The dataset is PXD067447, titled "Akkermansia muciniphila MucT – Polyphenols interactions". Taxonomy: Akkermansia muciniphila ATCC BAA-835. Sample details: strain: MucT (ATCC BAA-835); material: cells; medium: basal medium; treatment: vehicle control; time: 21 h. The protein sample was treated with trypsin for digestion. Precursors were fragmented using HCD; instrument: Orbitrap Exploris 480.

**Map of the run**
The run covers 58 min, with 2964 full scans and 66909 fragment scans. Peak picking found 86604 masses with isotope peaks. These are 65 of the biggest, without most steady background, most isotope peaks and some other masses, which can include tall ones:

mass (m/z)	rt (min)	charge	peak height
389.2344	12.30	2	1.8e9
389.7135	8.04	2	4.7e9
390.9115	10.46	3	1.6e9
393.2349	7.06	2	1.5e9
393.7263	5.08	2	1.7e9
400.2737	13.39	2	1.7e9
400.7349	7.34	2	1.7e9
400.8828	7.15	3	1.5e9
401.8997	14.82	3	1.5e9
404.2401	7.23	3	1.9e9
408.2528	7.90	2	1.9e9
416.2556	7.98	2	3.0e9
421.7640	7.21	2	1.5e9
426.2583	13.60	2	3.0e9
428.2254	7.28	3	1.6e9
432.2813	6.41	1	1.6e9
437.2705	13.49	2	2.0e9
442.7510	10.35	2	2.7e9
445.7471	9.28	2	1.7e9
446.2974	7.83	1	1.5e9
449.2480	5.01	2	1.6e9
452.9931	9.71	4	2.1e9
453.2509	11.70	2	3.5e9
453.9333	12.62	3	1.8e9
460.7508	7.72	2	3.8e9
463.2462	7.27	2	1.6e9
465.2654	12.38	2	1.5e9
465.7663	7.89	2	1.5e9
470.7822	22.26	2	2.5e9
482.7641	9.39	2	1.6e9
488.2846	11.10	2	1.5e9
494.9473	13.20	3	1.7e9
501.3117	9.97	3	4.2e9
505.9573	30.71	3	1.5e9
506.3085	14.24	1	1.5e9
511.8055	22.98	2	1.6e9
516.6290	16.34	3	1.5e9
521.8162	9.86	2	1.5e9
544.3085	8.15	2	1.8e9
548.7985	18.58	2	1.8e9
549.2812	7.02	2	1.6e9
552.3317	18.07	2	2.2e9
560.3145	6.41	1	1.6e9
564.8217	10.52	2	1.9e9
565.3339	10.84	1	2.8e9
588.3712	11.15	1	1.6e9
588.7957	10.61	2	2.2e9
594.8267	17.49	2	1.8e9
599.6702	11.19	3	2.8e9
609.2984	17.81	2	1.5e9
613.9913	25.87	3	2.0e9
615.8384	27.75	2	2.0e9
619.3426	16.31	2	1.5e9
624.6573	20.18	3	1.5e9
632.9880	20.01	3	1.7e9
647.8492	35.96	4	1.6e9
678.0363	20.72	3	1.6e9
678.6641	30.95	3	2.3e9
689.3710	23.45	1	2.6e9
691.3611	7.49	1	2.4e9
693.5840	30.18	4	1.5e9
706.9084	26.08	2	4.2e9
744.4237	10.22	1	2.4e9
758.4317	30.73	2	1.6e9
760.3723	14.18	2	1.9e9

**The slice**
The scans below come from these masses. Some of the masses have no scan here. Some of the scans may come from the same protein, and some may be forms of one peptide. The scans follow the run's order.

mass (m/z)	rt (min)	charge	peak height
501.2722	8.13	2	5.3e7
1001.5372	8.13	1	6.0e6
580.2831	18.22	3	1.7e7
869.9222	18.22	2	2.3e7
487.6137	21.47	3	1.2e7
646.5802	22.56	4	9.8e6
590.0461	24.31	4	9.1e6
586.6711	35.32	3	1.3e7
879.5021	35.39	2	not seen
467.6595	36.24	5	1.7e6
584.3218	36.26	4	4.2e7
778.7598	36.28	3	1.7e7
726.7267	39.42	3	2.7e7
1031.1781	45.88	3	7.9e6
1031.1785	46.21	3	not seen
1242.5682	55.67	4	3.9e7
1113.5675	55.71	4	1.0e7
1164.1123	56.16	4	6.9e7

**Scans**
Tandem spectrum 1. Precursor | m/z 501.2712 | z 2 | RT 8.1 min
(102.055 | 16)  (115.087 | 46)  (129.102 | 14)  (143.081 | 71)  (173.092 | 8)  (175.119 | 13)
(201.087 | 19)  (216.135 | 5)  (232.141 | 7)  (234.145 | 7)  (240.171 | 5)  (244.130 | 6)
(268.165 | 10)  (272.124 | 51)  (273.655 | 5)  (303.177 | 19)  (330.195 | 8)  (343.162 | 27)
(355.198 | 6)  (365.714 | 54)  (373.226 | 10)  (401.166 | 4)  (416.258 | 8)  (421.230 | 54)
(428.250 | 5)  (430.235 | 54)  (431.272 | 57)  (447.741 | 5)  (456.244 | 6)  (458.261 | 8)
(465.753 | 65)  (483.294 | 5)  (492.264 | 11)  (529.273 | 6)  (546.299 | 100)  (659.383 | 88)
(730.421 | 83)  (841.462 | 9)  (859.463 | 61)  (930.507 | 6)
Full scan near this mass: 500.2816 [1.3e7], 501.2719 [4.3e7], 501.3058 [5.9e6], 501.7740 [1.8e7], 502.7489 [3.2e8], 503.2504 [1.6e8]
Best match: AAEALDKAGR
Chance of being right: 0.99
Protein: Tetratricopeptide TPR_2 repeat protein (Amuc_1240, B2URI0)
Peak annotations:
m/z 102.06: imm(E)
m/z 115.09: a2
m/z 143.08: b2
m/z 173.09: int. AE-CO
m/z 175.12: y1
m/z 201.09: int. AE
m/z 232.14: y2
m/z 244.13: a3
m/z 272.12: b3
m/z 273.66: y5^2
m/z 303.18: y3
m/z 330.20: y6^2
m/z 343.16: b4
m/z 365.71: y7^2
m/z 421.23: y8-H2O^2
m/z 428.25: a5
m/z 430.24: y8^2
m/z 431.27: y4
m/z 456.24: b5
m/z 465.75: y9^2
m/z 492.26: precursor-H2O^2
m/z 529.27: y5-NH3
m/z 546.30: y5
m/z 659.38: y6
m/z 730.42: y7
m/z 859.46: y8
m/z 930.51: y9

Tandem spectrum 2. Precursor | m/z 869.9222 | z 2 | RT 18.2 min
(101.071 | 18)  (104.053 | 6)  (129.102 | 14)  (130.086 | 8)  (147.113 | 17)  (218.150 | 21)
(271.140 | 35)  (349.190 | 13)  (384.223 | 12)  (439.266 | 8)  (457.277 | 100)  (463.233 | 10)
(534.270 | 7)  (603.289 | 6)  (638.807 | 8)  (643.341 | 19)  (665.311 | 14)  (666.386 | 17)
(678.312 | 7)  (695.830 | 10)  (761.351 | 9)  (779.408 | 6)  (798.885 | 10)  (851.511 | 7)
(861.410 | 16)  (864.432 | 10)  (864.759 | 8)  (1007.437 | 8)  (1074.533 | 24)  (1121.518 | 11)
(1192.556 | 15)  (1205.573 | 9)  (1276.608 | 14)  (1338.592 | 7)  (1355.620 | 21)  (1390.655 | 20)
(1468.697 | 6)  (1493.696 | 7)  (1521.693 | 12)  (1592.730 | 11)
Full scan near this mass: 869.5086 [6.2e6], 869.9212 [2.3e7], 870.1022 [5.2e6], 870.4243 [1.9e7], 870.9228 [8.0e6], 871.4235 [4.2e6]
Best match: AAQIYAGRQDMANMAK
Chance of being right: 0.99
Protein: Tetratricopeptide TPR_2 repeat protein (Amuc_1240, B2URI0)
Peak annotations:
m/z 101.07: imm(Q)
m/z 104.05: imm(M)
m/z 129.10: y1-H2O
m/z 130.09: y1-NH3
m/z 147.11: y1
m/z 218.15: y2
m/z 271.14: b3
m/z 349.19: y3
m/z 384.22: b4
m/z 463.23: y4
m/z 534.27: y5
m/z 603.29: b11^2
m/z 638.81: b12^2
m/z 665.31: y6
m/z 678.31: y12^2
m/z 695.83: b13^2
m/z 761.35: b14^2
m/z 798.89: y14^2
m/z 861.41: precursor-NH3^2
m/z 1074.53: b10
m/z 1121.52: y10
m/z 1192.56: y11
m/z 1205.57: b11
m/z 1276.61: b12
m/z 1338.59: y12-NH3
m/z 1355.62: y12
m/z 1390.66: b13
m/z 1468.70: y13
m/z 1493.70: a14
m/z 1521.69: b14
m/z 1592.73: b15

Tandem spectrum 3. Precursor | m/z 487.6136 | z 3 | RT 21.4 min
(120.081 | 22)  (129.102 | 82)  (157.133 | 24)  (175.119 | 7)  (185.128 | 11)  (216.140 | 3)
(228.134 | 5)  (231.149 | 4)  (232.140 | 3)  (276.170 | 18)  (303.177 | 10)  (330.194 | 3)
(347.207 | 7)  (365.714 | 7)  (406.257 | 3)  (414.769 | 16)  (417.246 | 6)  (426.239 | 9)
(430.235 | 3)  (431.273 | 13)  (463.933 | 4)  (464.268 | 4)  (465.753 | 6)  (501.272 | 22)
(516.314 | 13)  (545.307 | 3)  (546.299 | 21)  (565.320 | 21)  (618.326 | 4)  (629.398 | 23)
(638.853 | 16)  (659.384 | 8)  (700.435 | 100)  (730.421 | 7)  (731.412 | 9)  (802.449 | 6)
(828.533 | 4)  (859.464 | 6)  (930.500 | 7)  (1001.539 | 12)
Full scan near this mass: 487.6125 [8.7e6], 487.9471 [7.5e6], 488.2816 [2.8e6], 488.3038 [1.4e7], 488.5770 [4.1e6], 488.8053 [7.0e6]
Against scan 1, this peptide measures about 459.29 Da heavier. The peaks in common include scan 1's y6, y6^2, y7, y7^2, y8, y8^2, y9 and y9^2. Moved by the same mass: that scan's b3 to 731.41 (b7 here), b4 to 802.45 (b8 here).
Best match: ALFKAAEALDKAGR
Chance of being right: 0.99
Protein: Tetratricopeptide TPR_2 repeat protein (Amuc_1240, B2URI0)
Peak annotations:
m/z 120.08: imm(F)
m/z 157.13: a2
m/z 175.12: y1
m/z 185.13: b2
m/z 216.14: y4^2
m/z 232.14: y2
m/z 303.18: y3
m/z 330.19: y6^2
m/z 365.71: y7^2
m/z 426.24: y12^3
m/z 430.24: y8^2
m/z 431.27: y4
m/z 463.93: y13^3
m/z 464.27: y13^3 13C
m/z 465.75: y9^2
m/z 501.27: y10^2
m/z 546.30: y5
m/z 565.32: y11^2
m/z 638.85: y12^2
m/z 659.38: y6
m/z 730.42: y7
m/z 731.41: b7
m/z 802.45: b8
m/z 859.46: y8
m/z 930.50: y9
m/z 1001.54: y10
Probable second peptide in the scan: FKALVLER [z=2] - b2 276.17, b3 347.21, y3 417.25, y4 516.31, y5 629.40, y6 700.44, y7 828.53

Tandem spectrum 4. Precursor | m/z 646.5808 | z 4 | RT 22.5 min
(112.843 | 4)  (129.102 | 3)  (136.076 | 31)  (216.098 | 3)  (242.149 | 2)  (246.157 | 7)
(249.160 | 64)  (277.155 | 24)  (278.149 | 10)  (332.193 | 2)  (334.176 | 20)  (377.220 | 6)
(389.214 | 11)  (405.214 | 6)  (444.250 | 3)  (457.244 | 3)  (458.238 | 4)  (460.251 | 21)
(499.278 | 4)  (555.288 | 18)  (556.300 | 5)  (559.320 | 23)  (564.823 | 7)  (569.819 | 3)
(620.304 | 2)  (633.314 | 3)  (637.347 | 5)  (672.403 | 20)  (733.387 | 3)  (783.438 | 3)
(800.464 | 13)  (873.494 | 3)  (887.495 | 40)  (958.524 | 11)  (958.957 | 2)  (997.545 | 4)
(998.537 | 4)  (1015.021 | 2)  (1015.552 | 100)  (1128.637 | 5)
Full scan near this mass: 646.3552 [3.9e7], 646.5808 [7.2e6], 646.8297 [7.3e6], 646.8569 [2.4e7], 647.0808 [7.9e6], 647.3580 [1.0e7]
Best match: ARLQKEFPDWKQDGESLPPDAR
Chance of being right: 0.60
Protein: Tetratricopeptide TPR_2 repeat protein (Amuc_1240, B2URI0), if the peptide is right
Peak annotations:
m/z 246.16: y2
m/z 278.15: y5^2
m/z 458.24: y4
m/z 555.29: y5
m/z 873.49: b7
m/z 1015.02: b17^2
Probable second peptide in the scan: YLGASQLVAGGGAK [z=2] - b2 277.16, y4 332.19, b3 334.18, y5 389.21, b4 405.21, y6 460.25, y7 559.32, b6 620.30, y8 672.40, b7 733.39, y9 800.46, y10 887.50, y12 1015.55, y13 1128.64

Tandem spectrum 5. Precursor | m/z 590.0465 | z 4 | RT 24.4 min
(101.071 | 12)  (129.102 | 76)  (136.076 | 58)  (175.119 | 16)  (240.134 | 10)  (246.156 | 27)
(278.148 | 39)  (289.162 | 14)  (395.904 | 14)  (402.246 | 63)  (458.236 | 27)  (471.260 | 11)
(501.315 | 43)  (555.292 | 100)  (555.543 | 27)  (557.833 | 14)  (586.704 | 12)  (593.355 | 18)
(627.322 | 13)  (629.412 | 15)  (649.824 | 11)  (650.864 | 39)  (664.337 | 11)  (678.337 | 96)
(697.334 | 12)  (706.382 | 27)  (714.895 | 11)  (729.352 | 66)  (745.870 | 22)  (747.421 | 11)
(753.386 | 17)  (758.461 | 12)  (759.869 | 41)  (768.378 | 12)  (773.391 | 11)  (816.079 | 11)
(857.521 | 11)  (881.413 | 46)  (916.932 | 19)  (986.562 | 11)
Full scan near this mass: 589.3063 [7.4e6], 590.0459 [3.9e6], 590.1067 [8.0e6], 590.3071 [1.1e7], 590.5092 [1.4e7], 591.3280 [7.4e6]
Best match: LQKEFPDWKQDGESLPPDAR as its M+1 isotope
Chance of being right: 0.60
Protein: Tetratricopeptide TPR_2 repeat protein (Amuc_1240, B2URI0), if the peptide is right
Peak annotations:
m/z 101.07: imm(Q)
m/z 175.12: y1
m/z 246.16: y2
m/z 278.15: y5^2
m/z 458.24: y4
m/z 555.29: y5

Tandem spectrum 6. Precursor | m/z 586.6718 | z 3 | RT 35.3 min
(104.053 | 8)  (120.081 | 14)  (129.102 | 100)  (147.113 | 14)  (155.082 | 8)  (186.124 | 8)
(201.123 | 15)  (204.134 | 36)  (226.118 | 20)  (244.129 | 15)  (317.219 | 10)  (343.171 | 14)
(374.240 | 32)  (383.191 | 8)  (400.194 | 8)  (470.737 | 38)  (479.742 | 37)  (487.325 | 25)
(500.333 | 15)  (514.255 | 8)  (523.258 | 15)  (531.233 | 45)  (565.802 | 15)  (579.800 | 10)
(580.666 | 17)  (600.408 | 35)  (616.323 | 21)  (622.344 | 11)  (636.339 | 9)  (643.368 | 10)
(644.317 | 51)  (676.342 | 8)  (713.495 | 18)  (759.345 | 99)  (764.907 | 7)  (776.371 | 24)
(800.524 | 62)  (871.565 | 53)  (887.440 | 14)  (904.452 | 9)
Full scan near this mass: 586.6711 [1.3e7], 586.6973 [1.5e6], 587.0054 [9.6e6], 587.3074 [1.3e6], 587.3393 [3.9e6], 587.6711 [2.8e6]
Best match: RADGMLDKASILLGLGK
Chance of being right: 0.99
Protein: Tetratricopeptide TPR_2 repeat protein (Amuc_1240, B2URI0)
Peak annotations:
m/z 104.05: imm(M)
m/z 129.10: y1-H2O
m/z 147.11: y1
m/z 186.12: y2-H2O
m/z 201.12: int. SI
m/z 204.13: y2
m/z 244.13: int. DK
m/z 317.22: y3
m/z 343.17: b3
m/z 374.24: y4
m/z 400.19: b4
m/z 470.74: b9-H2O^2
m/z 479.74: b9^2
m/z 487.33: y5
m/z 500.33: y10^2
m/z 514.26: b10-H2O^2
m/z 523.26: b10^2
m/z 531.23: b5
m/z 579.80: b11^2
m/z 580.67: precursor-H2O^3
m/z 600.41: y6
m/z 616.32: a6
m/z 636.34: b12^2
m/z 644.32: b6
m/z 713.50: y7
m/z 759.35: b7
m/z 800.52: y8
m/z 871.57: y9
m/z 887.44: b8

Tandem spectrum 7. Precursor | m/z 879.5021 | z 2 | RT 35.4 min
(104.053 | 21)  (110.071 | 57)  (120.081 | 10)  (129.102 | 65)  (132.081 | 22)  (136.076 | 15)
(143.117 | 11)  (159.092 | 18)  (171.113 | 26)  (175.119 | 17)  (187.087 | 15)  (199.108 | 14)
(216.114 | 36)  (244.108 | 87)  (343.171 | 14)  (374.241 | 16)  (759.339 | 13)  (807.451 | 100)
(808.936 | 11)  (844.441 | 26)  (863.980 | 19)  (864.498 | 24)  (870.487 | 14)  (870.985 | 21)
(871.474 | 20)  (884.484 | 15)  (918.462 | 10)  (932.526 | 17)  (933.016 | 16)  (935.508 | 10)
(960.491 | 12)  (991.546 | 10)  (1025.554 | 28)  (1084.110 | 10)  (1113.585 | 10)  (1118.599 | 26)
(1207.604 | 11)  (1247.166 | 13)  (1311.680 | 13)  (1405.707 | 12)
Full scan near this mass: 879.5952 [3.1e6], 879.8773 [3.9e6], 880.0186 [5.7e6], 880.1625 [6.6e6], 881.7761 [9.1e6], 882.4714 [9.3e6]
Same neutral mass as scan 6, at another charge and at about the same time. Shared peaks include that scan's b3, b7 and y4.
Best match: RADGMLDKASILLGLGK
Chance of being right: 0.60
Protein: Tetratricopeptide TPR_2 repeat protein (Amuc_1240, B2URI0), if the peptide is right
Peak annotations:
m/z 104.05: imm(M)
m/z 129.10: y1-H2O
m/z 343.17: b3
m/z 374.24: y4
m/z 759.34: b7
m/z 870.49: precursor-H2O^2
m/z 870.99: precursor-NH3^2

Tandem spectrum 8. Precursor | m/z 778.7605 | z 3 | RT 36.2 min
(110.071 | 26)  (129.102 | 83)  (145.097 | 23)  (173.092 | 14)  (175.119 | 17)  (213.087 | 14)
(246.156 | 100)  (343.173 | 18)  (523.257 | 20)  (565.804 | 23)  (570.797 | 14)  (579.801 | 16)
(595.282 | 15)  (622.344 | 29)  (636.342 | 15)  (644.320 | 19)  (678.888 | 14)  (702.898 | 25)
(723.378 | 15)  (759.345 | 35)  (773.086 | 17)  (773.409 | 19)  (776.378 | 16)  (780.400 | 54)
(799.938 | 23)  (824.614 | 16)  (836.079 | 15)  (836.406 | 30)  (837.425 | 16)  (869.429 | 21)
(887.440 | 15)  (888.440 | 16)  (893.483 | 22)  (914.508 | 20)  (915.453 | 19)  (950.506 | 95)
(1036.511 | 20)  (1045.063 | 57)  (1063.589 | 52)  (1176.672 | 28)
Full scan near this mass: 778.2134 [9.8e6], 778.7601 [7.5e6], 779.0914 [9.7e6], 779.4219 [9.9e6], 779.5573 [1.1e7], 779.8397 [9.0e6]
Relative to scan 6, this peptide measures about 576.27 Da heavier. Shared peaks include scan 6's b3, b6, b7, b8, b10^2, b11^2 and b12^2. Moved by the same mass: that scan's y1 to 723.38 (y6 here), y2 to 780.40 (y7 here), y3 to 893.48 (y8 here), y4 to 950.51 (y9 here), y5 to 1063.59 (y10 here).
Best match: RADGMLDKASILLGLGKYADAR
Chance of being right: 0.99
Protein: Tetratricopeptide TPR_2 repeat protein (Amuc_1240, B2URI0)
Peak annotations:
m/z 175.12: y1
m/z 246.16: y2
m/z 343.17: b3
m/z 523.26: b10^2
m/z 570.80: b11-H2O^2
m/z 579.80: b11^2
m/z 595.28: y5
m/z 636.34: b12^2
m/z 644.32: b6
m/z 723.38: y6
m/z 759.35: b7
m/z 773.09: precursor-NH3^3
m/z 780.40: y7
m/z 869.43: b8-H2O
m/z 887.44: b8
m/z 888.44: b8 13C
m/z 893.48: y8
m/z 950.51: y9
m/z 1045.06: b20^2
m/z 1063.59: y10
m/z 1176.67: y11

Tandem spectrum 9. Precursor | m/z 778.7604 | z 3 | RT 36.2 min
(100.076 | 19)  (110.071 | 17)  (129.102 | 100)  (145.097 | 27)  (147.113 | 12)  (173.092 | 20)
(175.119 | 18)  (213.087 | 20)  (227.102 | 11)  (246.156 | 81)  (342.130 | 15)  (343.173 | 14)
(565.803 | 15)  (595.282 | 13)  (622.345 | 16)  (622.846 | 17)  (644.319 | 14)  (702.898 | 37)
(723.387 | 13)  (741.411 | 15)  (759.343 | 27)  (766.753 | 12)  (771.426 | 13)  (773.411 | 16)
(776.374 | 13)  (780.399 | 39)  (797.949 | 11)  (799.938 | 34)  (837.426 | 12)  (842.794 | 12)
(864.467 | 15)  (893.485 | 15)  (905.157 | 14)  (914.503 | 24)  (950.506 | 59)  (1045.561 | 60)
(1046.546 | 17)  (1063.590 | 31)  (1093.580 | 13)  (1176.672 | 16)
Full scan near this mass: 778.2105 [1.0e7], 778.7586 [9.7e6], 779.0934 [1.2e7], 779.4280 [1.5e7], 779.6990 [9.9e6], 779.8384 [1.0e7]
Same precursor as scan 8 and at about the same time. Shared peaks include that scan's y1, y2, y5, y7, y8, y9, y10 and y11.
Best match: RADGMLDKASILLGLGKYADAR
Chance of being right: 0.99
Protein: Tetratricopeptide TPR_2 repeat protein (Amuc_1240, B2URI0)
Peak annotations:
m/z 175.12: y1
m/z 246.16: y2
m/z 343.17: b3
m/z 595.28: y5
m/z 644.32: b6
m/z 759.34: b7
m/z 780.40: y7
m/z 893.49: y8
m/z 950.51: y9
m/z 1063.59: y10
m/z 1176.67: y11

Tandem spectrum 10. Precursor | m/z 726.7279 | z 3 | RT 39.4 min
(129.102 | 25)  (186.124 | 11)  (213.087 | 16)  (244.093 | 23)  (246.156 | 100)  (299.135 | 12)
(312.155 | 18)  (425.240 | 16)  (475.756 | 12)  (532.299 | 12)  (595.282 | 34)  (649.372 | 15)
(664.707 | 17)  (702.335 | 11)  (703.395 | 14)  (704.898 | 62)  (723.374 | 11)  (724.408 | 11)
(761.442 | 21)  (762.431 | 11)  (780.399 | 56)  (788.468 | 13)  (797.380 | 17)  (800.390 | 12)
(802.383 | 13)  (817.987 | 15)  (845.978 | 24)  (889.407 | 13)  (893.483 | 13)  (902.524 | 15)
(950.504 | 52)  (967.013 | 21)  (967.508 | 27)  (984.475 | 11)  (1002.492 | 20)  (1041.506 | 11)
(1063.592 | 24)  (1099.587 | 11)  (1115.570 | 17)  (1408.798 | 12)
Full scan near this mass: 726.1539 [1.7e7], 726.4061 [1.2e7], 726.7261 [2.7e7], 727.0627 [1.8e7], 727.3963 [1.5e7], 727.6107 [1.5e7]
Relative to scan 9, this peptide measures about 156.10 Da lighter. Recurring here: that scan's y2, y5, y7, y8, y9 and y10.
Best match: ADGMLDKASILLGLGKYADAR
Chance of being right: 0.99
Protein: Tetratricopeptide TPR_2 repeat protein (Amuc_1240, B2URI0)
Peak annotations:
m/z 186.12: int. GK
m/z 244.09: b3
m/z 246.16: y2
m/z 475.76: y9^2
m/z 532.30: y10^2
m/z 595.28: y5
m/z 664.71: y19^3
m/z 723.37: y6
m/z 724.41: y14^2
m/z 780.40: y7
m/z 788.47: y15^2
m/z 802.38: b8
m/z 845.98: y16^2
m/z 889.41: b9
m/z 893.48: y8
m/z 902.52: y17^2
m/z 950.50: y9
m/z 967.01: b19^2
m/z 967.51: b19^2 13C
m/z 984.48: b10-H2O
m/z 1002.49: b10
m/z 1063.59: y10
m/z 1115.57: b11

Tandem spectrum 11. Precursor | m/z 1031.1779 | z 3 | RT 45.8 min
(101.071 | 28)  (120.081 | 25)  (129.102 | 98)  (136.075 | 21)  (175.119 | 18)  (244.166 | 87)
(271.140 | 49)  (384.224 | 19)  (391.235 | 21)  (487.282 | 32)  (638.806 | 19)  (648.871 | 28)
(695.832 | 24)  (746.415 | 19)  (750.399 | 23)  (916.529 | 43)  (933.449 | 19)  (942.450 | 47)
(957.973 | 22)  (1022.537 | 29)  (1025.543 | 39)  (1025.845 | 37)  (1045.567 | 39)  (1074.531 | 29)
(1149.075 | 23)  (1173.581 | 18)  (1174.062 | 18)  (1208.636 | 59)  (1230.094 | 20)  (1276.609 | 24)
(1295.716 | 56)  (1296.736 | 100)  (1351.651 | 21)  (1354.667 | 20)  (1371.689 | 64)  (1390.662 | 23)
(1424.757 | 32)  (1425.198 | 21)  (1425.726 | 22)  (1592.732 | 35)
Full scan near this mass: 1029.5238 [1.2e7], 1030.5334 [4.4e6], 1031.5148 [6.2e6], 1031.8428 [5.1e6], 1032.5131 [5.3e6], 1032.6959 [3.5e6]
Against scan 2, the neutral mass is about 1352.68 Da heavier. The peaks in common include scan 2's b3, b4, b10, b12, b12^2, b13, b13^2 and b15. Shifted by that mass, divided by the ion's charge: scan 2's y12^2 to 1354.67 (y23^2 here).
Best match: AAQIYAGRQDMANMAKYYEGLIQNFPK
Chance of being right: 0.99
Protein: Tetratricopeptide TPR_2 repeat protein (Amuc_1240, B2URI0)
Peak annotations:
m/z 101.07: imm(Q)
m/z 120.08: imm(F)
m/z 129.10: y1-H2O
m/z 136.08: imm(Y)
m/z 244.17: y2
m/z 271.14: b3
m/z 384.22: b4
m/z 391.24: y3
m/z 638.81: b12^2
m/z 695.83: b13^2
m/z 746.42: y6
m/z 750.40: y12^2
m/z 916.53: y8
m/z 933.45: b17-H2O^2
m/z 942.45: b17^2
m/z 1045.57: y9
m/z 1074.53: b10
m/z 1208.64: y10
m/z 1230.09: b22^2
m/z 1276.61: b12
m/z 1354.67: y23^2
m/z 1371.69: y11
m/z 1390.66: b13
m/z 1592.73: b15

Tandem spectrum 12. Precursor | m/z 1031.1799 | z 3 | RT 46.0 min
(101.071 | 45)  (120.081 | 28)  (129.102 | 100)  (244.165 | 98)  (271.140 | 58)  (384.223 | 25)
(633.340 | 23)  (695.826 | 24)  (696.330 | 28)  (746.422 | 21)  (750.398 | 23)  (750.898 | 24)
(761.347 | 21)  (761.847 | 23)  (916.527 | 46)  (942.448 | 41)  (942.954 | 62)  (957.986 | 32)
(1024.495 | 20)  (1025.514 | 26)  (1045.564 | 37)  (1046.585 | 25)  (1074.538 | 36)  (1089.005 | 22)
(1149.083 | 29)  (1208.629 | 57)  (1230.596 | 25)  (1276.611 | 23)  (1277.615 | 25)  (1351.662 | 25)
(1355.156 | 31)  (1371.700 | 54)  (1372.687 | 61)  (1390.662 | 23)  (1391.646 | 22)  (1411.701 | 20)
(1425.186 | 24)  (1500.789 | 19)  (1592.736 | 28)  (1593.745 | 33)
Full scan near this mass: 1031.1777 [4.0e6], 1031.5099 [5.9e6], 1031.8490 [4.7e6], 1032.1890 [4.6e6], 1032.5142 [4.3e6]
Same precursor as scan 11 and at about the same time. Recurring here: scan 11's b17^2, y2, y6, y8, y9, y10, y11 and y12^2.
Best match: AAQIYAGRQDMANMAKYYEGLIQNFPK
Chance of being right: 0.99
Protein: Tetratricopeptide TPR_2 repeat protein (Amuc_1240, B2URI0)
Peak annotations:
m/z 101.07: imm(Q)
m/z 120.08: imm(F)
m/z 129.10: y1-H2O
m/z 244.17: y2
m/z 271.14: b3
m/z 384.22: b4
m/z 633.34: y5
m/z 695.83: b13^2
m/z 696.33: b13^2 13C
m/z 746.42: y6
m/z 750.40: y12^2
m/z 750.90: y12^2 13C
m/z 761.35: b14^2
m/z 761.85: b14^2 13C
m/z 916.53: y8
m/z 942.45: b17^2
m/z 942.95: b17^2 13C
m/z 1025.51: precursor-NH3^3
m/z 1045.56: y9
m/z 1074.54: b10
m/z 1208.63: y10
m/z 1276.61: b12
m/z 1277.62: b12 13C
m/z 1371.70: y11
m/z 1390.66: b13
m/z 1592.74: b15
m/z 1593.75: b15 13C

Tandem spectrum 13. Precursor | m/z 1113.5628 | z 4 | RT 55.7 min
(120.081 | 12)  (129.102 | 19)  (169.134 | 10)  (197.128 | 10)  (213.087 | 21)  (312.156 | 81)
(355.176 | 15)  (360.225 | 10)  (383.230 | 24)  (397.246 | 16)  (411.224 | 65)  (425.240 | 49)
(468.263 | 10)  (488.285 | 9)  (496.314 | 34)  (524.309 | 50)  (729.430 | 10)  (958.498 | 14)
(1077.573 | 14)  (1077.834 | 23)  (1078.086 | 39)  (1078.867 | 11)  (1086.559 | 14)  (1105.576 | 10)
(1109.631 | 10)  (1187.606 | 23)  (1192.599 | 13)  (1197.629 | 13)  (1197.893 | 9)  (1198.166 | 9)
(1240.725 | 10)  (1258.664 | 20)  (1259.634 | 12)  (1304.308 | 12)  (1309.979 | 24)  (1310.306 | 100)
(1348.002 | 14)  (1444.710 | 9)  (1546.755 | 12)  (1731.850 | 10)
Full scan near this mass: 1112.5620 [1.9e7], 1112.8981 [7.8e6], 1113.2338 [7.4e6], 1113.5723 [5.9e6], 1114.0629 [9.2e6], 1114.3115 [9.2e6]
Best match: VPDVIPAWLGLQAYGMKDLETADKYMTWATQNDQLQNVK
Chance of being right: 0.90
Protein: Tetratricopeptide TPR_2 repeat protein (Amuc_1240, B2URI0)
Peak annotations:
m/z 129.10: y1-H2O
m/z 169.13: a2
m/z 197.13: b2
m/z 213.09: int. PD
m/z 312.16: b3
m/z 355.18: int. PAW
m/z 360.23: y3
m/z 383.23: a4
m/z 411.22: b4
m/z 425.24: int. PDVI
m/z 468.26: int. IPAW
m/z 488.29: y4
m/z 496.31: a5
m/z 524.31: b5
m/z 729.43: y6
m/z 958.50: y8
m/z 1086.56: y9
m/z 1187.61: y10
m/z 1309.98: y34^3
m/z 1310.31: y34^3 13C
m/z 1444.71: y12

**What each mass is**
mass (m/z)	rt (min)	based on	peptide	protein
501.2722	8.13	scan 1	AAEALDKAGR	Tetratricopeptide TPR_2 repeat protein (B2URI0)
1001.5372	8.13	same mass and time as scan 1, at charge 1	AAEALDKAGR	Tetratricopeptide TPR_2 repeat protein (B2URI0)
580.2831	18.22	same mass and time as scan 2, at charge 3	AAQIYAGRQDMANMAK	Tetratricopeptide TPR_2 repeat protein (B2URI0)
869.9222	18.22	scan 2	AAQIYAGRQDMANMAK	Tetratricopeptide TPR_2 repeat protein (B2URI0)
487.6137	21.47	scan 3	ALFKAAEALDKAGR	Tetratricopeptide TPR_2 repeat protein (B2URI0)
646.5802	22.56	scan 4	ARLQKEFPDWKQDGESLPPDAR (uncertain)	Tetratricopeptide TPR_2 repeat protein (B2URI0), if the peptide is right
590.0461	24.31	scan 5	LQKEFPDWKQDGESLPPDAR as its M+1 isotope (uncertain)	Tetratricopeptide TPR_2 repeat protein (B2URI0), if the peptide is right
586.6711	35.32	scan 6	RADGMLDKASILLGLGK	Tetratricopeptide TPR_2 repeat protein (B2URI0)
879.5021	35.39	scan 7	RADGMLDKASILLGLGK (uncertain)	Tetratricopeptide TPR_2 repeat protein (B2URI0), if the peptide is right
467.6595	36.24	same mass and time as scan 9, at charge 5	RADGMLDKASILLGLGKYADAR	Tetratricopeptide TPR_2 repeat protein (B2URI0)
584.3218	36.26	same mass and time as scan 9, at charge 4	RADGMLDKASILLGLGKYADAR	Tetratricopeptide TPR_2 repeat protein (B2URI0)
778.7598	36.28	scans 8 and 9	RADGMLDKASILLGLGKYADAR	Tetratricopeptide TPR_2 repeat protein (B2URI0)
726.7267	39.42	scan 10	ADGMLDKASILLGLGKYADAR	Tetratricopeptide TPR_2 repeat protein (B2URI0)
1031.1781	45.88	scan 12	AAQIYAGRQDMANMAKYYEGLIQNFPK	Tetratricopeptide TPR_2 repeat protein (B2URI0)
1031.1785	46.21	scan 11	AAQIYAGRQDMANMAKYYEGLIQNFPK	Tetratricopeptide TPR_2 repeat protein (B2URI0)
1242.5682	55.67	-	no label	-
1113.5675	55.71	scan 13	VPDVIPAWLGLQAYGMKDLETADKYMTWATQNDQLQNVK	Tetratricopeptide TPR_2 repeat protein (B2URI0)
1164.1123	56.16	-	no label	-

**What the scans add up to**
- Scans 1, 2, 3, 6, 8, 9, 10, 11, 12 and 13: 8 peptides of Tetratricopeptide TPR_2 repeat protein (Amuc_1240, B2URI0). These scans cover residues 493-519, 599-637, 674-695 and 752-765 of its 795 residues. Scans 4, 5 and 7 may belong here too.